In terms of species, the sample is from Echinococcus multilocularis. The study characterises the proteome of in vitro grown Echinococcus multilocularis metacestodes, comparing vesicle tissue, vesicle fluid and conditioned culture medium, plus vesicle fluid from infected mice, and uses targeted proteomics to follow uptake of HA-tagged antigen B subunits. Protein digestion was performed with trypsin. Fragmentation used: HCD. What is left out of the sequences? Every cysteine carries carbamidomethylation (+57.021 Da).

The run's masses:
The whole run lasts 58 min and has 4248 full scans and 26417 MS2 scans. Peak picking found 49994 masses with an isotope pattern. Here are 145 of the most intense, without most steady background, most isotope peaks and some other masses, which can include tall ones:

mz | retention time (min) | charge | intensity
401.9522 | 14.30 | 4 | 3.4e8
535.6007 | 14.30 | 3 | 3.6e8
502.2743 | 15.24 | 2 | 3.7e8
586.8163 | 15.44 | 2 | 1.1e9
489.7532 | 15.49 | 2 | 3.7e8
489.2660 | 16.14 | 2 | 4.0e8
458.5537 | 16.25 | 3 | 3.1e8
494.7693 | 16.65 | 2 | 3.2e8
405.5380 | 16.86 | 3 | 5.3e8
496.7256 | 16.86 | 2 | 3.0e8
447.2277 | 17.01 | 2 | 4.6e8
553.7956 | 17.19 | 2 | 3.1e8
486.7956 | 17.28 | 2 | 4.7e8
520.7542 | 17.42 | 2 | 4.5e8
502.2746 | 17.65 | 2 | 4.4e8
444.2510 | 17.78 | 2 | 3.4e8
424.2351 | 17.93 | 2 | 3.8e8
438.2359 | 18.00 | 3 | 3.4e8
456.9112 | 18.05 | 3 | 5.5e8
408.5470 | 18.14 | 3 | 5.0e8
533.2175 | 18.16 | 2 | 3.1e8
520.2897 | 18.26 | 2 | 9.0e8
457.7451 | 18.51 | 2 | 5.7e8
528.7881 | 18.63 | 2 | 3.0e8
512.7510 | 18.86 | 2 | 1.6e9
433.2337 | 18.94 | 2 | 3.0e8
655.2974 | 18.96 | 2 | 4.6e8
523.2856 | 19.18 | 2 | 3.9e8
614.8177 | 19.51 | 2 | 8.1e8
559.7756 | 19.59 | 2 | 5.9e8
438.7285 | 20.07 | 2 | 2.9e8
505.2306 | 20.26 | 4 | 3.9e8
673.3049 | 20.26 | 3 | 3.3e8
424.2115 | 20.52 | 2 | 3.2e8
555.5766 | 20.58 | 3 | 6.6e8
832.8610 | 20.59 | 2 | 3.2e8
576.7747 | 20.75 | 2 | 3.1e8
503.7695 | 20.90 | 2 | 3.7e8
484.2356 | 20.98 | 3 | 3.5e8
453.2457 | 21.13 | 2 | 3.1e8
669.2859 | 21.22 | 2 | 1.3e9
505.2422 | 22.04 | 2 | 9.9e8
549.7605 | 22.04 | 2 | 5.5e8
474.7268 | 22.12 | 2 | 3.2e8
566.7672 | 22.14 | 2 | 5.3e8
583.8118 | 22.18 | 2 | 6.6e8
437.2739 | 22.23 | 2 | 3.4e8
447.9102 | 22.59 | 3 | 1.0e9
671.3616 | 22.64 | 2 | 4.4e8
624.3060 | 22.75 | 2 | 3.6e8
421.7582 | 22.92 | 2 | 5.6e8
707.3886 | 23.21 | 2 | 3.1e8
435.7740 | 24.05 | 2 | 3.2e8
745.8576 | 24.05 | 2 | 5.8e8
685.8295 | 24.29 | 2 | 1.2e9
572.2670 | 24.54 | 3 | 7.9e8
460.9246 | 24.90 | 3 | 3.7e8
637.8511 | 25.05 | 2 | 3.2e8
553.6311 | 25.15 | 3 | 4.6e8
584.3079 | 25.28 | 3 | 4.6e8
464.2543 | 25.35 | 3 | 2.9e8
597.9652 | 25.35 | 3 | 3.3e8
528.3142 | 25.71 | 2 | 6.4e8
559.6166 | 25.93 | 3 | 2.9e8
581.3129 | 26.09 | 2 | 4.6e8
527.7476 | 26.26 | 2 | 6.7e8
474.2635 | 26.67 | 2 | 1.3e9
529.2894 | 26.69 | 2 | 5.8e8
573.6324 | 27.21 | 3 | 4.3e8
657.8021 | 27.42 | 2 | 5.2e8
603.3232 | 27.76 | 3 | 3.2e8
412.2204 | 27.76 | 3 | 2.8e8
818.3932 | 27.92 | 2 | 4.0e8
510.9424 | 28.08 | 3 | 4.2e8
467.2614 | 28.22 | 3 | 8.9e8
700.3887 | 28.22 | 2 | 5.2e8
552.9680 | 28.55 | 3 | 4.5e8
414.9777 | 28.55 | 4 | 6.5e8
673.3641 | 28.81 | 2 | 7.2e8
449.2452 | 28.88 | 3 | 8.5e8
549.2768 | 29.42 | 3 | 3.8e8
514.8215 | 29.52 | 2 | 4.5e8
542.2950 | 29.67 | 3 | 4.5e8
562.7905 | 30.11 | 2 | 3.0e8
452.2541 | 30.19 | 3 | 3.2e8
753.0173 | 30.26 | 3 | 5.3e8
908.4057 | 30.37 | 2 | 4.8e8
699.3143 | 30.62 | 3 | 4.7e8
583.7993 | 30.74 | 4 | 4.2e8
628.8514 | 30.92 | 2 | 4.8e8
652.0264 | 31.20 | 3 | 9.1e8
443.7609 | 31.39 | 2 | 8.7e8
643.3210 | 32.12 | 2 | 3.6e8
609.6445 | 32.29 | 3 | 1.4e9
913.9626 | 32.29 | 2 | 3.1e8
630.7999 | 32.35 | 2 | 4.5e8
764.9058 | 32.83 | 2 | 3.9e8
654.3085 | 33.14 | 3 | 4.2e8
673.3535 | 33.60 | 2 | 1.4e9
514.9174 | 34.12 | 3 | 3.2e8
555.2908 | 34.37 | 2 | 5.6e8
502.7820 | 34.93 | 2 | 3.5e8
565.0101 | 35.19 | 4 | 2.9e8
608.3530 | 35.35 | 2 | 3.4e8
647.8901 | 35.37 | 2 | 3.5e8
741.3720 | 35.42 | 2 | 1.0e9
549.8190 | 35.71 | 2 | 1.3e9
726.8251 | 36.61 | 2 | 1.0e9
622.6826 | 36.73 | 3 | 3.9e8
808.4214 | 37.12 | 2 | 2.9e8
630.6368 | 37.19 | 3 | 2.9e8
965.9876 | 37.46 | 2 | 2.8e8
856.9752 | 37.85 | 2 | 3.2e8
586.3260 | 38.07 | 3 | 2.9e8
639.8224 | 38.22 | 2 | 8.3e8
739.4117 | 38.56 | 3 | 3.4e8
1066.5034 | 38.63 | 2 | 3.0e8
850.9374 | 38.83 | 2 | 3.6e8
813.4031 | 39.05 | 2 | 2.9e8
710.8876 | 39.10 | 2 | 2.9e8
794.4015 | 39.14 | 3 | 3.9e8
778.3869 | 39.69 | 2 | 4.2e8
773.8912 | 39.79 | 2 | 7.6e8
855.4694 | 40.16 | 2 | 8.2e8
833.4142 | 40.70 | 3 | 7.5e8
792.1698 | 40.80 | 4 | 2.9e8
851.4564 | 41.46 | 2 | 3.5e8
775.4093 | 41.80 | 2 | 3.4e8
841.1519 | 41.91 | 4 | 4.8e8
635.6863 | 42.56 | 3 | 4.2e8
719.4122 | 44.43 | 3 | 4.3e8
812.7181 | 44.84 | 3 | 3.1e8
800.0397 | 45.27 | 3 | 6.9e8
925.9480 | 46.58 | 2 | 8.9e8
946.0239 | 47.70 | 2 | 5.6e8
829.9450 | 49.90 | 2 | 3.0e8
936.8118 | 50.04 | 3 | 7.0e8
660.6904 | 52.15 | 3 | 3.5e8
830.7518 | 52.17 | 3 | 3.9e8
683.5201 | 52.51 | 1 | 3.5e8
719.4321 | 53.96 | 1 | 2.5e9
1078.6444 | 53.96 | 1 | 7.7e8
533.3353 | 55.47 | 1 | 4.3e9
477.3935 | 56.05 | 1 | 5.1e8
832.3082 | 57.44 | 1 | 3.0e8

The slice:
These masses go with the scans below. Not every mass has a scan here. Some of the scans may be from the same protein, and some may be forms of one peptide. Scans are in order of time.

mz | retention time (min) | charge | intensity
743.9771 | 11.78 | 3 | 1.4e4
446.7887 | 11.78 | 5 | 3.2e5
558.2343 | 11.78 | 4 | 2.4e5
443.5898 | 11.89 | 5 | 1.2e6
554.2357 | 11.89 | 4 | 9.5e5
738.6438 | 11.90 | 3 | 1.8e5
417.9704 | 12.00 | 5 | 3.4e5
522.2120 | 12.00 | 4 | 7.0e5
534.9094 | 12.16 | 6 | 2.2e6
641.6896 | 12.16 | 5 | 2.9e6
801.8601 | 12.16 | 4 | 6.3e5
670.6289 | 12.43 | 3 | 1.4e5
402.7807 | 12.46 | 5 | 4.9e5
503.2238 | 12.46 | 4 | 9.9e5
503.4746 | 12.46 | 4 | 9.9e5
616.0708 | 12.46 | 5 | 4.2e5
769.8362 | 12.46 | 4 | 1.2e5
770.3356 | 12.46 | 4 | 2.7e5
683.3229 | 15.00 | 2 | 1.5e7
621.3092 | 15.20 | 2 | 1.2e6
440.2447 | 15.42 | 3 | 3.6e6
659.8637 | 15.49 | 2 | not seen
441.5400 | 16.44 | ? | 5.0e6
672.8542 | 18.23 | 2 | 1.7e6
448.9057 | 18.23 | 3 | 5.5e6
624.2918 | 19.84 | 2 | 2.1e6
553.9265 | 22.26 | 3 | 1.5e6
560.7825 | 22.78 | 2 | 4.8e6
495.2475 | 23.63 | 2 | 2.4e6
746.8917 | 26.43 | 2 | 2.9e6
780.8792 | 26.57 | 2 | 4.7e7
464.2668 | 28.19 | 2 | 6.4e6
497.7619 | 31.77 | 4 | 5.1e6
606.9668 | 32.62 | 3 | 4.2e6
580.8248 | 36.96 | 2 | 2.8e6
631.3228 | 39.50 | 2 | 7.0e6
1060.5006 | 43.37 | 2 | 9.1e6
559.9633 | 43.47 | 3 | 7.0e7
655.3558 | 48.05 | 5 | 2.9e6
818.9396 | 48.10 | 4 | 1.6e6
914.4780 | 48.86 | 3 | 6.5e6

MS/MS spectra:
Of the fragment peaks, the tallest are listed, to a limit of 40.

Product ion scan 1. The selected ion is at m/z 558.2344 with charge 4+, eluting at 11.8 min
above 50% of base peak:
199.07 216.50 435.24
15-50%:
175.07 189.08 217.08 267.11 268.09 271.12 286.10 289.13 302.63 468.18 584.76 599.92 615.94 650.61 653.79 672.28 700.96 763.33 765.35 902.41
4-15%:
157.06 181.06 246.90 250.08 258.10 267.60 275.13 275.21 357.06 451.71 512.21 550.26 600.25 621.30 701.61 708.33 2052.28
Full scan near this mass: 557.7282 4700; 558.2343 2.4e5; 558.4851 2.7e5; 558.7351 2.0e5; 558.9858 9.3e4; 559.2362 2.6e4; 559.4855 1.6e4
Peaks accounted for: 275.21 y2+, 435.24 y3+, 550.26 y4+, 621.30 y5+, 708.33 y6+, 765.35 y7+, 902.41 y8+, 451.71 y8++, 584.76 y10++, 599.92 y15+++, 700.96 y18+++, 217.08 b2+, 600.25 b10++, 199.07 b2-H2O+, 286.10 b3-H2O+, 189.08 a2+, 157.06 internal SS-H2O, 175.07 internal SS, 267.11 internal HE, 275.13 internal HH, 289.13 internal CK
Rank 1: (+42.01)-SSSEAHM(+15.99)HHHEHGSADCKK
Confidence: secure, 98%
Next best: none close

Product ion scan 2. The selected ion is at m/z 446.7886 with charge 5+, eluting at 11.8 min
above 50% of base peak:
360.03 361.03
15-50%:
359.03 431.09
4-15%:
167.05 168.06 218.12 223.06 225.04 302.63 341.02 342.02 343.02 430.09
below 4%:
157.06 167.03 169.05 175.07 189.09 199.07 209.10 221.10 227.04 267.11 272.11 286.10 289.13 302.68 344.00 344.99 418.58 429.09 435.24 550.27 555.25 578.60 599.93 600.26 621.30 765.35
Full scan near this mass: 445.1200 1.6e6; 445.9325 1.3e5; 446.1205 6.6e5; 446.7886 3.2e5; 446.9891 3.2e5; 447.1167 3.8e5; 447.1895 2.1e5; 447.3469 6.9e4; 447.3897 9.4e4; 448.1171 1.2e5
Same neutral mass as scan 1, in a different charge state and at about the same time. Shared peaks include scan 1's y3+, y4+, y5+, y7+ and y15+++.
Peaks accounted for: 435.24 y3+, 218.12 y3++, 550.27 y4+, 621.30 y5+, 765.35 y7+, 599.93 y15+++, 199.07 b2-H2O+, 286.10 b3-H2O+, 189.09 a2+
Rank 1: (+42.01)-SSSEAHM(+15.99)HHHEHGSADCKK
Confidence: probable, 90%
Next best: none close

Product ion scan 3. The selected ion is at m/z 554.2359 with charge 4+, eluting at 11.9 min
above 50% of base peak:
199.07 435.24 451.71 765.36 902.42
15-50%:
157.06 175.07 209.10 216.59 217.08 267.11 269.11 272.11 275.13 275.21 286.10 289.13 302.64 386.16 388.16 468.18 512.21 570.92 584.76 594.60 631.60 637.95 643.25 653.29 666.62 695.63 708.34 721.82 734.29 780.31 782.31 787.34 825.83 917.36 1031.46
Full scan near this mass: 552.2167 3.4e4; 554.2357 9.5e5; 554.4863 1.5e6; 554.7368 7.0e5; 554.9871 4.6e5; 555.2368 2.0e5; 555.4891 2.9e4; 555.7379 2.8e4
Relative to scan 2, the neutral mass is about 15.99 Da lighter. The peaks in common include that scan's y3+ and y7+. Moved by the same mass, divided by the ion's charge: scan 2's y15+++ to 594.60.
Peaks accounted for: 275.21 y2+, 435.24 y3+, 708.34 y6+, 765.36 y7+, 902.42 y8+, 451.71 y8++, 1031.46 y9+, 584.76 y10++, 653.29 y11++, 721.82 y12++, 787.34 y13++, 570.92 y14+++, 594.60 y15+++, 666.62 y17+++, 695.63 y18+++, 217.08 b2+, 302.64 y5-NH3++, 199.07 b2-H2O+, 286.10 b3-H2O+, 157.06 internal SS-H2O, 175.07 internal SS, 209.10 internal AH, 267.11 internal HE, 269.11 internal HM, 275.13 internal HH, 289.13 internal CK
Rank 1: (+42.01)-SSSEAHMHHHEHGSADCKK
Confidence: secure, 99%
Next best: none close

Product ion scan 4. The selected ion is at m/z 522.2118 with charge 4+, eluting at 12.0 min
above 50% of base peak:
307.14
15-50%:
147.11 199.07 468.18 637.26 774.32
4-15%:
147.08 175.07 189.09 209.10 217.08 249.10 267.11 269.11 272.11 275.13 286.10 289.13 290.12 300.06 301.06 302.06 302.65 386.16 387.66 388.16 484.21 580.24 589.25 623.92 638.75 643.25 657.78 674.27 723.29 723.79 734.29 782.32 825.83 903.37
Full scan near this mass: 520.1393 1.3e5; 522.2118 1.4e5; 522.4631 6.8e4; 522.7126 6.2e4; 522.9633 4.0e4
Against scan 3, the neutral mass is about 128.10 Da lighter. The peaks in common include that scan's b2+. Moved by the same mass: that scan's y2+ to 147.11 (y1+ here), y3+ to 307.14 (y2+ here), y6+ to 580.24 (y5+ here), y7+ to 637.26 (y6+ here), y8+ to 774.32 (y7+ here).
Peaks accounted for: 147.11 y1+, 307.14 y2+, 580.24 y5+, 637.26 y6+, 774.32 y7+, 387.66 y7++, 903.37 y8+, 589.25 y10++, 657.78 y11++, 723.29 y12++, 623.92 y16+++, 217.08 b2+, 289.13 y2-H2O+, 290.12 y2-NH3+, 199.07 b2-H2O+, 286.10 b3-H2O+, 189.09 a2+, 147.08 internal SS-CO, 175.07 internal SS, 209.10 internal AH, 249.10 internal HE-H2O, 267.11 internal HE, 269.11 internal HM, 275.13 internal HH, 723.79 y12++ iso1
Rank 1: (+42.01)-SSSEAHMHHHEHGSADCK
Confidence: secure, 99%
Next best: none close

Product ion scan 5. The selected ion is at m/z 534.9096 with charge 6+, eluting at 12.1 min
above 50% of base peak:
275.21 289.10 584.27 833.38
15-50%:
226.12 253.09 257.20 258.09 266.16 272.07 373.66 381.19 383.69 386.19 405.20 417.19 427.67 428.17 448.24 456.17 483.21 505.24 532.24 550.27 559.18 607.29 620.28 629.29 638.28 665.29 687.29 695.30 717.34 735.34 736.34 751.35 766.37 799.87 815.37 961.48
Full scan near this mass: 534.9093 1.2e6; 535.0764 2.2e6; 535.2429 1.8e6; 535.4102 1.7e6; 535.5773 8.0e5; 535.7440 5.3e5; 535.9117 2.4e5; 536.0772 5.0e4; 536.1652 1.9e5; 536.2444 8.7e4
Peaks accounted for: 275.21 y2+, 550.27 y4+, 665.29 y5+, 736.34 y6+, 833.38 y7+, 417.19 y7++, 961.48 y8+, 607.29 y10++, 405.20 y10+++, 751.35 y12++, 799.87 y13++, 629.29 y16+++, 289.10 b2+, 257.20 y2-H2O+, 815.37 y7-H2O+, 272.07 b2-NH3+, 427.67 b7-H2O++, 428.17 b7-NH3++, 253.09 internal HD, 258.09 internal PC, 266.16 internal HK, 381.19 internal KHD, 456.17 internal TGCH, 483.21 internal GCHK, 559.18 internal PADCD, 638.28 internal PCKHD, 766.37 internal PCKHDK
Rank 1: CQTGCHKPGVGHGTEPCKHDKPADCDKK
Confidence: probable, 90%
Next best: none close

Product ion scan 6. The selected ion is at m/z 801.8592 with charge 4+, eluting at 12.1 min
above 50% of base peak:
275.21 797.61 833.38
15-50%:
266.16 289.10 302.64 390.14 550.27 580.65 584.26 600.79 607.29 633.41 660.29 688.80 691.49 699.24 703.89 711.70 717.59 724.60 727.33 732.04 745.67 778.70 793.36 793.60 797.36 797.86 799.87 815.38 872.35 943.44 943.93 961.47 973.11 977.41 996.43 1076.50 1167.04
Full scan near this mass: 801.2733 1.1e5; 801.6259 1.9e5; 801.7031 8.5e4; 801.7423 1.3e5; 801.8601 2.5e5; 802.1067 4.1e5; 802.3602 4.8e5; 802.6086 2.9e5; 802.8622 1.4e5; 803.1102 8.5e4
Same neutral mass as scan 5, in a different charge state and at about the same time. Shared peaks include that scan's b2+, y2+, y4+, y7+, y8+, y10++ and y13++.
Peaks accounted for: 275.21 y2+, 550.27 y4+, 833.38 y7+, 961.47 y8+, 1076.50 y9+, 607.29 y10++, 799.87 y13++, 943.44 y16++, 1167.04 y21++, 289.10 b2+, 390.14 b3+, 872.35 b7+, 660.29 b12++, 688.80 b13++, 996.43 b18++, 977.41 b26+++, 815.38 y7-H2O+, 797.36 p-H2O++++, 797.61 p-NH3++++, 266.16 internal HK, 797.86 p-NH3++++ iso1
Rank 1: CQTGCHKPGVGHGTEPCKHDKPADCDKK
Confidence: probable, 90%
Next best: none close

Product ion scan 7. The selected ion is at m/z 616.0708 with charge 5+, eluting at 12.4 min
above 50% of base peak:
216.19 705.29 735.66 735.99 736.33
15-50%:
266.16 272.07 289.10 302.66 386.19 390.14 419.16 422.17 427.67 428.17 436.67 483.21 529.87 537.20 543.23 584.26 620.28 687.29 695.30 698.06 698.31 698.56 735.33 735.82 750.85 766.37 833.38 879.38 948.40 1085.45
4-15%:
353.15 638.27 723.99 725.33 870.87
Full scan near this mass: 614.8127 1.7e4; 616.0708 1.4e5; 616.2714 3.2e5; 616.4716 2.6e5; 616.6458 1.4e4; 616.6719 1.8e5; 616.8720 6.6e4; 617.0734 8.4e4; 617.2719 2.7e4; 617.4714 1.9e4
Compared with scan 6, this peptide measures about 128.09 Da lighter. Recurring here: scan 6's b2+ and b3+. Shifted by that mass, divided by the ion's charge: that scan's y4+ to 422.17 (y3+ here), y7+ to 705.29 (y6+ here), y8+ to 833.38 (y7+ here), y9+ to 948.40 (y8+ here), y10++ to 543.23 (y9++ here).
Peaks accounted for: 422.17 y3+, 537.20 y4+, 705.29 y6+, 353.15 y6++, 833.38 y7+, 948.40 y8+, 1085.45 y9+, 543.23 y9++, 687.29 y11++, 735.82 y12++, 879.38 y15++, 735.66 y20+++, 289.10 b2+, 390.14 b3+, 436.67 b7++, 870.87 y15-NH3++, 272.07 b2-NH3+, 427.67 b7-H2O++, 428.17 b7-NH3++, 266.16 internal HK, 483.21 internal GCHK, 766.37 internal PCKHDK, 736.33 y12++ iso1
Rank 1: CQTGCHKPGVGHGTEPCKHDKPADCDK
Confidence: probable, 90%
Next best: none close

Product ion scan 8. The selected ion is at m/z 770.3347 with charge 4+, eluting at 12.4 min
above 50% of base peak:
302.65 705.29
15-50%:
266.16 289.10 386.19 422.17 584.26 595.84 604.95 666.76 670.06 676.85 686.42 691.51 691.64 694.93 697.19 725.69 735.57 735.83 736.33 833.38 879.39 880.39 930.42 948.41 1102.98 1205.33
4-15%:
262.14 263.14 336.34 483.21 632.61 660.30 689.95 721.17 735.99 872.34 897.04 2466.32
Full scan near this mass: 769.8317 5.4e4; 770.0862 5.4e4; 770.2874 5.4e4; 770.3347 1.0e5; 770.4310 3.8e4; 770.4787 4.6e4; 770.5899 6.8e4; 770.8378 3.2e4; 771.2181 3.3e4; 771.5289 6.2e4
Peaks accounted for: 262.14 y2+, 422.17 y3+, 705.29 y6+, 833.38 y7+, 948.41 y8+, 735.83 y12++, 879.39 y15++, 1102.98 y20++, 289.10 b2+, 872.34 b7+, 660.30 b12++, 386.19 internal PCK, 736.33 y12++ iso1
Rank 1: CQTGCHKPGVGHGTEPCKHDKPADCDK as its M+2 isotope
Confidence: probable, 90%
Next best: none close

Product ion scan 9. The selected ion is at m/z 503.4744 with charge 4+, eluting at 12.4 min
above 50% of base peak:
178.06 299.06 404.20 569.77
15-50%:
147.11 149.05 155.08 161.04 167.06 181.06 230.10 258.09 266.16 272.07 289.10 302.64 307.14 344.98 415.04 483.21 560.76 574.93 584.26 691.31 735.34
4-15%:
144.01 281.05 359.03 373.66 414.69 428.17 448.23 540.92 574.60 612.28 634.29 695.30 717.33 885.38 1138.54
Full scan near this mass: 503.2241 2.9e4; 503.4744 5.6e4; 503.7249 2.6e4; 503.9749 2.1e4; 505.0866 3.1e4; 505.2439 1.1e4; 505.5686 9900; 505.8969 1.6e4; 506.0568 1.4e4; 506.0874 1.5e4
Peaks accounted for: 147.11 y1+, 307.14 y2+, 404.20 y3+, 634.29 y5+, 691.31 y6+, 414.69 y7++, 885.38 y8+, 1138.54 y11+, 569.77 y11++, 540.92 y15+++, 574.60 y16+++, 289.10 b2+, 560.76 y11-H2O++, 272.07 b2-NH3+, 428.17 b7-NH3++, 448.23 internal PGVGH, 483.21 internal GCHK, 574.93 y16+++ iso1
Rank 1: CQTGCHKPGVGHGTEPCK as its M+1 isotope
Confidence: secure, 99%
Next best: none close

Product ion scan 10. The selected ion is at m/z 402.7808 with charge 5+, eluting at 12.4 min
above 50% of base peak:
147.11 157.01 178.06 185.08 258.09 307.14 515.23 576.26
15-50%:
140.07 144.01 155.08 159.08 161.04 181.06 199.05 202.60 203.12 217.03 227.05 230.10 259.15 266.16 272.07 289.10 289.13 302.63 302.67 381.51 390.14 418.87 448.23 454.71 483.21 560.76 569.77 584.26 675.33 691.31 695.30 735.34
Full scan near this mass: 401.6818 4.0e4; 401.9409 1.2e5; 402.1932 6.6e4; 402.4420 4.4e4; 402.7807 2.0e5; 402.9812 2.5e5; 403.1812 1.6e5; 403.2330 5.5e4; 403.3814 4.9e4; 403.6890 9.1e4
Compared with scan 7, this peptide measures about 1066.45 Da lighter. Shared peaks include that scan's b2+ and b3+. Moved by the same mass, divided by the ion's charge: that scan's y12++ to 202.60 (y3++ here).
Peaks accounted for: 147.11 y1+, 307.14 y2+, 202.60 y3++, 691.31 y6+, 569.77 y11++, 289.10 b2+, 390.14 b3+, 289.13 y2-H2O+, 515.23 y4-H2O+, 560.76 y11-H2O++, 272.07 b2-NH3+, 448.23 internal PGVGH, 483.21 internal GCHK
Rank 1: CQTGCHKPGVGHGTEPCK
Confidence: probable, 90%
Next best: none close

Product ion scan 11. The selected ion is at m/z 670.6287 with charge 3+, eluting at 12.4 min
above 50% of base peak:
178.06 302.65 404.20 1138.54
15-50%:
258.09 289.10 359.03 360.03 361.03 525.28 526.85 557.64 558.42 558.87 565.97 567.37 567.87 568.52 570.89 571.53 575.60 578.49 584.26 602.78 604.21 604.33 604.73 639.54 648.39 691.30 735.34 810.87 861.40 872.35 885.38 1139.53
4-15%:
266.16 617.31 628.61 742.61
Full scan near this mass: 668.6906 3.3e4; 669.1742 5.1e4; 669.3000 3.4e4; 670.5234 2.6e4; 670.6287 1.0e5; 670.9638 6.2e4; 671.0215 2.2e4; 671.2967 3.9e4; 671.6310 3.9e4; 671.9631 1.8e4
Peaks accounted for: 404.20 y3+, 691.30 y6+, 885.38 y8+, 1138.54 y11+, 810.87 y15++, 861.40 y16++, 289.10 b2+, 872.35 b7+
Rank 1: CQTGCHKPGVGHGTEPCK
Confidence: probable, 90%
Next best: none close

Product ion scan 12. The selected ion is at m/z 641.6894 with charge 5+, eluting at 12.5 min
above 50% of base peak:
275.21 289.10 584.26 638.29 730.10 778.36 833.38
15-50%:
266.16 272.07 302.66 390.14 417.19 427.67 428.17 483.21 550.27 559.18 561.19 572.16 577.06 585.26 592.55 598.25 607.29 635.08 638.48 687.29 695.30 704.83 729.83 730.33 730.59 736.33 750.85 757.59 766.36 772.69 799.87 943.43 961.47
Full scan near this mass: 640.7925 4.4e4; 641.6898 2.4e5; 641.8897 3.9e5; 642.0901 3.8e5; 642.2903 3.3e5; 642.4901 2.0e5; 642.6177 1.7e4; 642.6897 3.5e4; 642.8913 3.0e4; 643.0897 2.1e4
Same neutral mass as scan 6, in a different charge state and at about the same time. Recurring here: that scan's b3+, y2+, y4+, y7+, y8+, y10++, y13++ and y16++.
Peaks accounted for: 275.21 y2+, 550.27 y4+, 736.33 y6+, 833.38 y7+, 417.19 y7++, 961.47 y8+, 607.29 y10++, 799.87 y13++, 943.43 y16++, 778.36 y21+++, 289.10 b2+, 390.14 b3+, 272.07 b2-NH3+, 427.67 b7-H2O++, 428.17 b7-NH3++, 730.33 b14-H2O++, 638.29 p-NH3^5, 266.16 internal HK, 483.21 internal GCHK, 559.18 internal PADCD, 638.48 p-NH3^5 iso1
Rank 1: CQTGCHKPGVGHGTEPCKHDKPADCDKK
Confidence: probable, 90%
Next best: none close

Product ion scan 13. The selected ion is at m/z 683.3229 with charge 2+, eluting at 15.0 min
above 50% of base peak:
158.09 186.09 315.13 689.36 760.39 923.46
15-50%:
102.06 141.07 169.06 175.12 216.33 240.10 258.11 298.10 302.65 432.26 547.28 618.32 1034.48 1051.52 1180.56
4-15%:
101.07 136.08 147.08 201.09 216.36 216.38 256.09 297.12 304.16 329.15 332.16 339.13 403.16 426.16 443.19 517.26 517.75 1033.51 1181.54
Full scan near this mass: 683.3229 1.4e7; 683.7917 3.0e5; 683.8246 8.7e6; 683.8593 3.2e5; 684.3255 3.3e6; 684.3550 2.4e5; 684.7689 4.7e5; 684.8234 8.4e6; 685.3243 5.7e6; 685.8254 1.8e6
Peaks accounted for: 175.12 y1+, 304.16 y2+, 1051.52 y8+, 1180.56 y9+, 186.09 b2+, 315.13 b3+, 1033.51 y8-H2O+, 1034.48 y8-NH3+, 517.26 y8-H2O++, 517.75 y8-NH3++, 169.06 b2-NH3+, 297.12 b3-H2O+, 298.10 b3-NH3+, 158.09 a2+, 201.09 internal AE, 102.06 imm E, 136.08 imm Y
Rank 1: NAEVAEREYQ(+0.98)R
Confidence: uncertain, 60%
Next best: NAEVAER(+0.98)EYQR [outside chance, 5%]; something else [outside chance, 35%]
The site of the modification is ambiguous.

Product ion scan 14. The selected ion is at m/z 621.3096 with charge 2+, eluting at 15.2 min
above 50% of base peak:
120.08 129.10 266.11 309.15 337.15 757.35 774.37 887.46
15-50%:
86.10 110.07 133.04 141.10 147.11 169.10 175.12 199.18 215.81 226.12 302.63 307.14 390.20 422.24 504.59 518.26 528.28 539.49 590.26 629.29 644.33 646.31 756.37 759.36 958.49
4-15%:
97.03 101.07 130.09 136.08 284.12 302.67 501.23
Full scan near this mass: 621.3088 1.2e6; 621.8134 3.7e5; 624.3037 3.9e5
Peaks accounted for: 147.11 y1+, 390.20 y4+, 518.26 y5+, 646.31 y6+, 774.37 y7+, 887.46 y8+, 958.49 y9+, 528.28 y10++, 284.12 b3+, 129.10 y1-H2O+, 130.09 y1-NH3+, 501.23 y5-NH3+, 629.29 y6-NH3+, 756.37 y7-H2O+, 757.35 y7-NH3+, 266.11 b3-H2O+, 337.15 b4-H2O+, 141.10 internal PA-CO, 169.10 internal PA, 226.12 internal GPA, 86.10 imm L/I, 101.07 imm Q
Rank 1: EGPAIQQQGGEK
Confidence: secure, 99%
Next best: none close

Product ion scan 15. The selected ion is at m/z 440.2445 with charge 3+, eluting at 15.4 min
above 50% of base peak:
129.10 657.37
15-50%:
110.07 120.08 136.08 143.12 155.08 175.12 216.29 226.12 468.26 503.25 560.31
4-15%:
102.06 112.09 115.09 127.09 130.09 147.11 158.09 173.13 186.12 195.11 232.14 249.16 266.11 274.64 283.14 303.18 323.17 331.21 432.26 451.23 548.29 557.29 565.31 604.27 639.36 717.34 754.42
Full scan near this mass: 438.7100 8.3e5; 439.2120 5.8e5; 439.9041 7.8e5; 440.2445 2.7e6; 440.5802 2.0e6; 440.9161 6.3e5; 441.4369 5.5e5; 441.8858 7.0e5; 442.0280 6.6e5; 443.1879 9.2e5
Peaks accounted for: 175.12 y1+, 232.14 y2+, 331.21 y3+, 432.26 y4+, 560.31 y6+, 657.37 y7+, 754.42 y8+, 186.12 b2+, 468.26 b5+, 565.31 b6+, 158.09 y1-NH3+, 639.36 y7-H2O+, 451.23 b5-NH3+, 226.12 b5-NH3++, 548.29 b6-NH3+, 274.64 b6-NH3++, 323.17 b7-NH3++, 127.09 internal GP-CO, 155.08 internal GP, 195.11 internal PP, 283.14 internal PQG, 112.09 imm R-NH3
Rank 1: GKPQGPPPGATVGR
Confidence: secure, 98%
Next best: none close

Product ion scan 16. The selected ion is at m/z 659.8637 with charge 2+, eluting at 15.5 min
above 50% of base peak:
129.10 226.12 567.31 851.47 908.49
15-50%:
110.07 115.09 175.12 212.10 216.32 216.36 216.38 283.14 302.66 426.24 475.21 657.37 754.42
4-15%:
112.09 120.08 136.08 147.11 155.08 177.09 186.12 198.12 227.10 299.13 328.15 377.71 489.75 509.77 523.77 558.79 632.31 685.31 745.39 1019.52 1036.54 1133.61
Same neutral mass as scan 15, at another charge and at about the same time. Shared peaks include that scan's b2+, y1+, y7+ and y8+.
Peaks accounted for: 175.12 y1+, 657.37 y7+, 754.42 y8+, 377.71 y8++, 851.47 y9+, 426.24 y9++, 908.49 y10+, 1036.54 y11+, 1133.61 y12+, 567.31 y12++, 186.12 b2+, 1019.52 y11-NH3+, 509.77 y11-H2O++, 558.79 y12-NH3++, 155.08 internal GP, 198.12 internal PQ-CO, 226.12 internal PQ, 283.14 internal PQG, 112.09 imm R-NH3
Rank 1: GKPQGPPPGATVGR
Confidence: secure, 99%
Next best: none close

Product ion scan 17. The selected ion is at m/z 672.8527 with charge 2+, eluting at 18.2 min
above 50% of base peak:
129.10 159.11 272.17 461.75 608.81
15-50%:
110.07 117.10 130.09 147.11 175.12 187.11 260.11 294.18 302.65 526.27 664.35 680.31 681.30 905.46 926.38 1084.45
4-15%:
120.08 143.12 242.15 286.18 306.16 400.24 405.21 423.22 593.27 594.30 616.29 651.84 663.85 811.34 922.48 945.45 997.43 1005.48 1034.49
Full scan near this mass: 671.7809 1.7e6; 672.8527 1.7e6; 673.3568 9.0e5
Peaks accounted for: 147.11 y1+, 294.18 y2+, 423.22 y3+, 400.24 b3+, 922.48 b8+, 461.75 b8++, 526.27 b9++, 129.10 y1-H2O+, 130.09 y1-NH3+, 405.21 y3-H2O+, 905.46 b8-NH3+, 1034.49 b9-NH3+, 663.85 p-H2O++, 664.35 p-NH3++, 120.08 imm F
Rank 1: SRRPNPVDEFK
Confidence: probable, 90%
Next best: none close

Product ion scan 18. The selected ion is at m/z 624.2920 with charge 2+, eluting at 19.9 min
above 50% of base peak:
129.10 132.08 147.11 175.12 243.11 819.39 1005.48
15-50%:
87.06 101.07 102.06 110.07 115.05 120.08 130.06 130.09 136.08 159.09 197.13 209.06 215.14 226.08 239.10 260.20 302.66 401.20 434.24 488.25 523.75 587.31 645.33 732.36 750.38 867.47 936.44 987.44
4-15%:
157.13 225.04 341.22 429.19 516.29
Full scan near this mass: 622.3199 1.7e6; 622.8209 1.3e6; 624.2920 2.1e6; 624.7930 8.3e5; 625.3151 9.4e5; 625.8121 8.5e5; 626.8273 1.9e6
Peaks accounted for: 175.12 y1+, 516.29 y4+, 645.33 y5+, 732.36 y6+, 819.39 y7+, 1005.48 y8+, 243.11 b2+, 429.19 b3+, 226.08 b2-NH3+, 87.06 a1+, 101.07 imm Q, 102.06 imm E, 159.09 imm W
Rank 1: NQWSSENNLR
Confidence: secure, 99%
Next best: none close
Apparently also in the isolation window: LAQGEYVSPER, 2+, precursor 624.82. Ions: 488.25 y4+, 587.31 y5+, 750.38 y6+, 936.44 y8+

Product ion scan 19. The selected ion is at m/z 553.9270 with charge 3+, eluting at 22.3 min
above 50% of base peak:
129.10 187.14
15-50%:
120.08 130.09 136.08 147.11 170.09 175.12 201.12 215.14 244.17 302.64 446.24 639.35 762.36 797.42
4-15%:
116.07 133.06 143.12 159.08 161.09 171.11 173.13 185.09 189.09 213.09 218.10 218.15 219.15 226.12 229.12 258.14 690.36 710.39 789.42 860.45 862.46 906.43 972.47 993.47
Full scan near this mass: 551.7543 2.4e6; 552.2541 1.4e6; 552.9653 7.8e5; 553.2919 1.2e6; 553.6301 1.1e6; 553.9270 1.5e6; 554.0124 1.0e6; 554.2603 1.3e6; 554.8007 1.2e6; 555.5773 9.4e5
Peaks accounted for: 147.11 y1+, 218.15 y2+, 972.47 y8+, 159.08 b2+, 129.10 y1-H2O+, 130.09 y1-NH3+, 201.12 y2-NH3+, 136.08 imm Y
Rank 1: TGNSDVNPLDEHYAK
Confidence: favoured, 80%
Next best: something else [outside chance, 20%]

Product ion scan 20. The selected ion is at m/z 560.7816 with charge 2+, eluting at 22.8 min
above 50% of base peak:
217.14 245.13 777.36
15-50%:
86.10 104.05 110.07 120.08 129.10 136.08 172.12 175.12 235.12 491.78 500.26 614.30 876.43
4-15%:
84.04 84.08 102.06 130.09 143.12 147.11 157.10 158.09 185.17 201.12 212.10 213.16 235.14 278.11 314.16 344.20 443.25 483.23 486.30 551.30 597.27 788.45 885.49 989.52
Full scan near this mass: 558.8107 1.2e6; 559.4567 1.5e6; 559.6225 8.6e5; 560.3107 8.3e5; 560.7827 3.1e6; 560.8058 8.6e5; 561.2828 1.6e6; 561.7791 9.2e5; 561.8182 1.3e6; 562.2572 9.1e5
Peaks accounted for: 175.12 y1+, 500.26 y4+, 614.30 y5+, 777.36 y6+, 876.43 y7+, 989.52 y8+, 245.13 b2+, 344.20 b3+, 158.09 y1-NH3+, 483.23 y4-NH3+, 597.27 y5-NH3+, 217.14 a2+, 185.17 internal LV-CO, 212.10 internal NP, 213.16 internal LV, 278.11 internal YN, 86.10 imm L/I, 104.05 imm M, 136.08 imm Y
Rank 1: MLVYNPNNR
Confidence: secure, 99%
Next best: none close

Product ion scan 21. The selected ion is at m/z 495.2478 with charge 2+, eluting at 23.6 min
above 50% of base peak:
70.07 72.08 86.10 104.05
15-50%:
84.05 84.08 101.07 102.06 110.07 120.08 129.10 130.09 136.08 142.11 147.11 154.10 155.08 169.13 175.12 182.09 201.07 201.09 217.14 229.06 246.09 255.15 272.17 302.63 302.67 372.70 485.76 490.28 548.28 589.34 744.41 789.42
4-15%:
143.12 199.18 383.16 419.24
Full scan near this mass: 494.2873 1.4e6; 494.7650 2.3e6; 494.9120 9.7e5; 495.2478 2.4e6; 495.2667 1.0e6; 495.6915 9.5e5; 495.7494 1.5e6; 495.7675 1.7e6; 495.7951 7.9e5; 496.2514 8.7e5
Peaks accounted for: 147.11 y1+, 548.28 y4+, 744.41 y6+, 372.70 y6++, 246.09 b2+, 129.10 y1-H2O+, 130.09 y1-NH3+, 229.06 b2-NH3+, 70.07 imm P, 72.08 imm V, 84.05 imm Q-NH3, 84.08 imm K-NH3, 101.07 imm Q, 104.05 imm M
Rank 1: MNPVSQWK
Confidence: probable, 90%
Next best: none close

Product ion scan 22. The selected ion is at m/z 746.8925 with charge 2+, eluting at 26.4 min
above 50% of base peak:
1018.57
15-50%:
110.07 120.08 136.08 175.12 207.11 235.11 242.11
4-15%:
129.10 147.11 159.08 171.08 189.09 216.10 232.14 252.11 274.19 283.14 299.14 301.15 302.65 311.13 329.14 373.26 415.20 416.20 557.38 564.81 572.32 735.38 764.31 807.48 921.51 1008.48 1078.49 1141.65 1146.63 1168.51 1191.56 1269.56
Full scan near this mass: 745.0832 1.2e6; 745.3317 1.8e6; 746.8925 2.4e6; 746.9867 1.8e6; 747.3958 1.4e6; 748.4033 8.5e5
Peaks accounted for: 175.12 y1+, 274.19 y2+, 373.26 y3+, 557.38 y5+, 807.48 y7+, 921.51 y8+, 1018.57 y9+, 1146.63 y10+, 159.08 b2+, 564.81 y10-H2O++, 242.11 b3-H2O+, 329.14 b4-H2O+, 171.08 internal ST-H2O, 189.09 internal ST, 207.11 internal YA-CO, 216.10 internal SQ, 235.11 internal YA, 299.14 internal PNS, 136.08 imm Y
Rank 1: ASTSQPNSYALVVR
Confidence: secure, 99%
Next best: none close

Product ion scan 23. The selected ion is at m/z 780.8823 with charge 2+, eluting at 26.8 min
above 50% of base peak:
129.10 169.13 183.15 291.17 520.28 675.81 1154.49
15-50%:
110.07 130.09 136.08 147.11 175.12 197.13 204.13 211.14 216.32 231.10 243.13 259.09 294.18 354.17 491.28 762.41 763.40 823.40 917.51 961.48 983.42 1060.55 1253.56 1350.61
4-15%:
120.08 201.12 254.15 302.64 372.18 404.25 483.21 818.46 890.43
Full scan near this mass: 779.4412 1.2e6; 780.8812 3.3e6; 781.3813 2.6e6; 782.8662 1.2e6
Peaks accounted for: 147.11 y1+, 294.18 y2+, 520.28 y4+, 961.48 y8+, 1060.55 y9+, 259.09 b2+, 372.18 b3+, 129.10 y1-H2O+, 130.09 y1-NH3+, 354.17 b3-H2O+, 483.21 b4-H2O+, 231.10 a2+, 120.08 imm F
Rank 1: EELEVAQNQPEFK
Confidence: secure, 99%
Next best: none close

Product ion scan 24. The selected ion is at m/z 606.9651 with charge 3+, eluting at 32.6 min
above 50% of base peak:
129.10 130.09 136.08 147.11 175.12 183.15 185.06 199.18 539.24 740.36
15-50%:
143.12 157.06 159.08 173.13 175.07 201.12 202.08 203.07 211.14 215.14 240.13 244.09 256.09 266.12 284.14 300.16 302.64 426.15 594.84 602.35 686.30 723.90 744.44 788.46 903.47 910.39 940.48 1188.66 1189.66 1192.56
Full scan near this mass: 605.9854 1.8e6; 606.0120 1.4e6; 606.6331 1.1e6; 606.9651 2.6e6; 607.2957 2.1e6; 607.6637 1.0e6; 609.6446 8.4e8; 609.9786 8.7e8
Peaks accounted for: 147.11 y1+, 602.35 y5+, 788.46 y7+, 903.47 y8+, 266.12 b2+, 426.15 b3+, 539.24 b4+, 686.30 b5+, 129.10 y1-H2O+, 130.09 y1-NH3+, 244.09 internal GAD
Rank 1: HQCLFTGADSVDQLVK as its M+1 isotope
Confidence: secure, 99%
Next best: none close

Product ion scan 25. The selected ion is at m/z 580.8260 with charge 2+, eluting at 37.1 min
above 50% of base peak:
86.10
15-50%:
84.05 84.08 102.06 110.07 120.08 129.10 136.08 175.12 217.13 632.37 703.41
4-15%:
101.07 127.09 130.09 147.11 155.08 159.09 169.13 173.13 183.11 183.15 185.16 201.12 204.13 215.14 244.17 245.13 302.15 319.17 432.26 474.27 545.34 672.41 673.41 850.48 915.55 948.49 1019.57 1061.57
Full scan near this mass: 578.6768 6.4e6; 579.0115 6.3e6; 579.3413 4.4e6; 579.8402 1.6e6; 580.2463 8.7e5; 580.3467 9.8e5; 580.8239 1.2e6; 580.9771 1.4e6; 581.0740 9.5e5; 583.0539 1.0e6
Peaks accounted for: 175.12 y1+, 319.17 y3+, 432.26 y4+, 545.34 y5+, 632.37 y6+, 703.41 y7+, 850.48 y8+, 474.27 y9++, 1061.57 y11+, 302.15 y3-NH3+, 129.10 a2+, 127.09 internal GP-CO, 155.08 internal GP, 173.13 internal SL-CO, 183.11 internal SL-H2O, 201.12 internal SL, 217.13 internal PF-CO, 245.13 internal PF, 86.10 imm L/I, 120.08 imm F
Rank 1: VGGPFASLISGR
Confidence: secure, 99%
Next best: none close

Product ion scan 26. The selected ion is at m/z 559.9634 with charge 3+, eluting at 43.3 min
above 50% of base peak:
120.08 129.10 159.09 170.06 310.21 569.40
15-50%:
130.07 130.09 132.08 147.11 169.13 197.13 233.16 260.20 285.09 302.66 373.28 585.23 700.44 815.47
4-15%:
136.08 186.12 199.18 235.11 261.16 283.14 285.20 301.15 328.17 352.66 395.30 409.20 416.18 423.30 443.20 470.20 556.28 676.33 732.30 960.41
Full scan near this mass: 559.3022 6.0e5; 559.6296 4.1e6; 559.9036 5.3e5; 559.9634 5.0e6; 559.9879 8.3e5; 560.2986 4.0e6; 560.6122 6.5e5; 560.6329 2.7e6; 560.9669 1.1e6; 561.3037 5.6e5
Peaks accounted for: none
Rank 1: unknown

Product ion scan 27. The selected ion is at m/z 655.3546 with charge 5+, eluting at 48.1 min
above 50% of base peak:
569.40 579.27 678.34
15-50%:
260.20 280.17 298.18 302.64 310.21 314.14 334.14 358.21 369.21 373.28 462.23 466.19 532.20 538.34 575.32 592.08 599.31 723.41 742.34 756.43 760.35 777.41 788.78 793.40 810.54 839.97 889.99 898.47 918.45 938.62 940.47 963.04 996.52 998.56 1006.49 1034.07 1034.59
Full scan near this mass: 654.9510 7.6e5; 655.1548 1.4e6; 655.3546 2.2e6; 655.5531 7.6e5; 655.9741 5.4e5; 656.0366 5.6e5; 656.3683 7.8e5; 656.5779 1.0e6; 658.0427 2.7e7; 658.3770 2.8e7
Peaks accounted for: 260.20 y2+, 373.28 y3+, 569.40 y5+, 810.54 y8+, 839.97 y15++, 963.04 y17++, 998.56 y18++, 1034.07 y19++, 756.43 y21+++, 788.78 y22+++, 334.14 b3+, 760.35 b7+, 532.20 b5-H2O+, 742.34 b7-H2O+, 280.17 internal PSL-H2O, 298.18 internal PSL, 310.21 internal LPV, 314.14 internal SEP, 358.21 internal PIF, 369.21 internal PSLA
Rank 1: GFESEPIFPSLAAFVHDHTIHQGALPVLLK as its M+2 isotope
Confidence: probable, 90%
Next best: none close

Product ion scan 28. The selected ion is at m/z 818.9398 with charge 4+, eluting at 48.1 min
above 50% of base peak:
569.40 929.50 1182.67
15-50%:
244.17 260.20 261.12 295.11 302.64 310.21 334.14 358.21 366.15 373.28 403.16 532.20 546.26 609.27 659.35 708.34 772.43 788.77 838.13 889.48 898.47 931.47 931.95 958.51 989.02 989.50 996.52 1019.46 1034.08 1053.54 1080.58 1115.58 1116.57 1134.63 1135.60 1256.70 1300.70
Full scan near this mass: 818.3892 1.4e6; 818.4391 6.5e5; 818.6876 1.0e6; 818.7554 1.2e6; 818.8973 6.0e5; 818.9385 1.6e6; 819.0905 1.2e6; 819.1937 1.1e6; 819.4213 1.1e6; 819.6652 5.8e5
Peaks accounted for: 260.20 y2+, 373.28 y3+, 569.40 y5+, 1034.08 y19++, 1182.67 y22++, 788.77 y22+++, 334.14 b3+, 403.16 b4-H2O+, 532.20 b5-H2O+, 310.21 internal LPV, 358.21 internal PIF
Rank 1: GFESEPIFPSLAAFVHDHTIHQGALPVLLK as its M+2 isotope
Confidence: uncertain, 60%
Next best: something else [uncertain, 40%]

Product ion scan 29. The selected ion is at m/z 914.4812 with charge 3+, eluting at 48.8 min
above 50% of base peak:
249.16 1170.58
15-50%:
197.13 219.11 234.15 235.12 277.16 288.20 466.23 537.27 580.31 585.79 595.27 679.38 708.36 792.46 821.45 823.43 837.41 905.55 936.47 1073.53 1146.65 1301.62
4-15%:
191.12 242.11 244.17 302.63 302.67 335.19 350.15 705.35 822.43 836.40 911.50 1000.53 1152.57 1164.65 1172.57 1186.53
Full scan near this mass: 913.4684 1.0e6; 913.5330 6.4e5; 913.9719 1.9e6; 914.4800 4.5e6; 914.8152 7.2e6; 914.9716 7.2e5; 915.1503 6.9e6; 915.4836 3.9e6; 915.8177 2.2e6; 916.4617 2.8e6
Peaks accounted for: 234.15 y2+, 335.19 y3+, 466.23 y4+, 595.27 y5+, 708.36 y6+, 821.45 y7+, 936.47 y8+, 1073.53 y9+, 537.27 y9++, 1170.58 y10+, 585.79 y10++, 1301.62 y11+, 837.41 y15++, 822.43 y23+++, 277.16 b2+, 1152.57 y10-H2O+, 249.16 a2+, 235.12 internal PH, 350.15 internal PHD, 580.31 internal PPGTQV, 705.35 internal PHDILE
Rank 1: YLPPGTQVVLLSATMPHDILEMTSK
Confidence: secure, 99%
Next best: none close

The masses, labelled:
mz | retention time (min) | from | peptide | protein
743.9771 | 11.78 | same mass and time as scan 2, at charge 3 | (+42.01)-SSSEAHM(+15.99)HHHEHGSADCKK | Expressed conserved protein (A0A087VYA2)
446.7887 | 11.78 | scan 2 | (+42.01)-SSSEAHM(+15.99)HHHEHGSADCKK | Expressed conserved protein (A0A087VYA2)
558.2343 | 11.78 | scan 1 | (+42.01)-SSSEAHM(+15.99)HHHEHGSADCKK | Expressed conserved protein (A0A087VYA2)
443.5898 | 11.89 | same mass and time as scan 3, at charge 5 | (+42.01)-SSSEAHMHHHEHGSADCKK | Expressed conserved protein (A0A087VYA2)
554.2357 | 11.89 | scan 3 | (+42.01)-SSSEAHMHHHEHGSADCKK | Expressed conserved protein (A0A087VYA2)
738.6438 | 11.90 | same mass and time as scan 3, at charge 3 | (+42.01)-SSSEAHMHHHEHGSADCKK | Expressed conserved protein (A0A087VYA2)
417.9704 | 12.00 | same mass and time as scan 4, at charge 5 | (+42.01)-SSSEAHMHHHEHGSADCK | Expressed conserved protein (A0A087VYA2)
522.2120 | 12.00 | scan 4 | (+42.01)-SSSEAHMHHHEHGSADCK | Expressed conserved protein (A0A087VYA2)
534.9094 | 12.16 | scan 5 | CQTGCHKPGVGHGTEPCKHDKPADCDKK | Expressed conserved protein (A0A087VYA2)
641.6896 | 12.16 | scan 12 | CQTGCHKPGVGHGTEPCKHDKPADCDKK | Expressed conserved protein (A0A087VYA2)
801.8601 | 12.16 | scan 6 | CQTGCHKPGVGHGTEPCKHDKPADCDKK | Expressed conserved protein (A0A087VYA2)
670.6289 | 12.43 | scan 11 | CQTGCHKPGVGHGTEPCK | Expressed conserved protein (A0A087VYA2)
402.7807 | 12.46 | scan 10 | CQTGCHKPGVGHGTEPCK | Expressed conserved protein (A0A087VYA2)
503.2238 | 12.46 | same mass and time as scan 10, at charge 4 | CQTGCHKPGVGHGTEPCK | Expressed conserved protein (A0A087VYA2)
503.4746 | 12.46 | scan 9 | CQTGCHKPGVGHGTEPCK as its M+1 isotope | Expressed conserved protein (A0A087VYA2)
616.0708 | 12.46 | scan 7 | CQTGCHKPGVGHGTEPCKHDKPADCDK | Expressed conserved protein (A0A087VYA2)
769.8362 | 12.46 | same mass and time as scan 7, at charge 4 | CQTGCHKPGVGHGTEPCKHDKPADCDK | Expressed conserved protein (A0A087VYA2)
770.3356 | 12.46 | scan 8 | CQTGCHKPGVGHGTEPCKHDKPADCDK as its M+2 isotope | Expressed conserved protein (A0A087VYA2)
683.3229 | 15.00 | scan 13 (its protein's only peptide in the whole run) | NAEVAEREYQ(+0.98)R (uncertain) | Trichohyalin-plectin-homology domain-containing protein (A0A068YCC2), if the peptide is right (rests on one peptide)
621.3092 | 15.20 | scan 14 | EGPAIQQQGGEK | Expressed conserved protein (A0A087VYL6)
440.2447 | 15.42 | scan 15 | GKPQGPPPGATVGR | Expressed conserved protein (A0A087VYL6)
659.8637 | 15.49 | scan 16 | GKPQGPPPGATVGR | Expressed conserved protein (A0A087VYL6)
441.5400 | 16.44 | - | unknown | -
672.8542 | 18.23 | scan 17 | SRRPNPVDEFK | RNA helicase (A0A068Y0S3)
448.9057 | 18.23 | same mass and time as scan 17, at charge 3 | SRRPNPVDEFK | RNA helicase (A0A068Y0S3)
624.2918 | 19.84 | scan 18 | NQWSSENNLR | SH2 motif (A0A068XZS8)
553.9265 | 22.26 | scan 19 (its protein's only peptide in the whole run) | TGNSDVNPLDEHYAK (uncertain) | Poly [ADP-ribose] polymerase (A0A068XWJ1), if the peptide is right (rests on one peptide)
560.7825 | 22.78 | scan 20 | MLVYNPNNR | Glycogen synthase kinase 3 (A0A068XVQ6)
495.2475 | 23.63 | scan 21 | MNPVSQWK | Expressed conserved protein (A0A087VYL6)
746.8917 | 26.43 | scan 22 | ASTSQPNSYALVVR | SH2 motif (A0A068XZS8)
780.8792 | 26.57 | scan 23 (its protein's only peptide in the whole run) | EELEVAQNQPEFK | EmGLUT1 (rests on one peptide)
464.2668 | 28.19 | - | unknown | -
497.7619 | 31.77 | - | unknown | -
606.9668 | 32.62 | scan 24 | HQCLFTGADSVDQLVK as its M+1 isotope | Glycogen synthase kinase 3 (A0A068XVQ6)
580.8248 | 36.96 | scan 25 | VGGPFASLISGR | Glycogen synthase kinase 3 (A0A068XVQ6)
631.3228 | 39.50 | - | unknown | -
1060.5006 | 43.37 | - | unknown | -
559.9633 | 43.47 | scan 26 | unknown | -
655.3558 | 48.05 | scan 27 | GFESEPIFPSLAAFVHDHTIHQGALPVLLK as its M+2 isotope | SH2 motif (A0A068XZS8)
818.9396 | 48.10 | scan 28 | GFESEPIFPSLAAFVHDHTIHQGALPVLLK as its M+2 isotope (uncertain) | SH2 motif (A0A068XZS8), if the peptide is right
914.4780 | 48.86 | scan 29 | YLPPGTQVVLLSATMPHDILEMTSK | RNA helicase (A0A068Y0S3)

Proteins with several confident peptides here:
- Scans 1, 2, 3, 4, 5, 6, 7, 8, 9, 10, 11 and 12: 5 peptides of Expressed conserved protein (EmuJ_000108800, A0A087VYA2). These scans cover residues 2-20 and 30-57 of its 74 residues.
- Scans 14, 15, 16 and 21: 3 peptides of Expressed conserved protein (EmuJ_000120800, A0A087VYL6). These scans cover residues 33-44, 136-143 and 406-419 of its 505 residues.
- Scans 17 and 29: 2 peptides of RNA helicase (EmuJ_001193600, A0A068Y0S3). These scans cover residues 6-16 and 199-223 of its 403 residues.
- Scans 18, 22 and 27: 3 peptides of SH2 motif (EmuJ_000343500, A0A068XZS8). These scans cover residues 396-405, 608-621 and 650-679 of its 856 residues. Scan 28 may belong here too.
- Scans 20, 24 and 25: 3 peptides of Glycogen synthase kinase 3 (EmuJ_000340700, A0A068XVQ6). These scans cover residues 33-44, 312-327 and 379-387 of its 582 residues.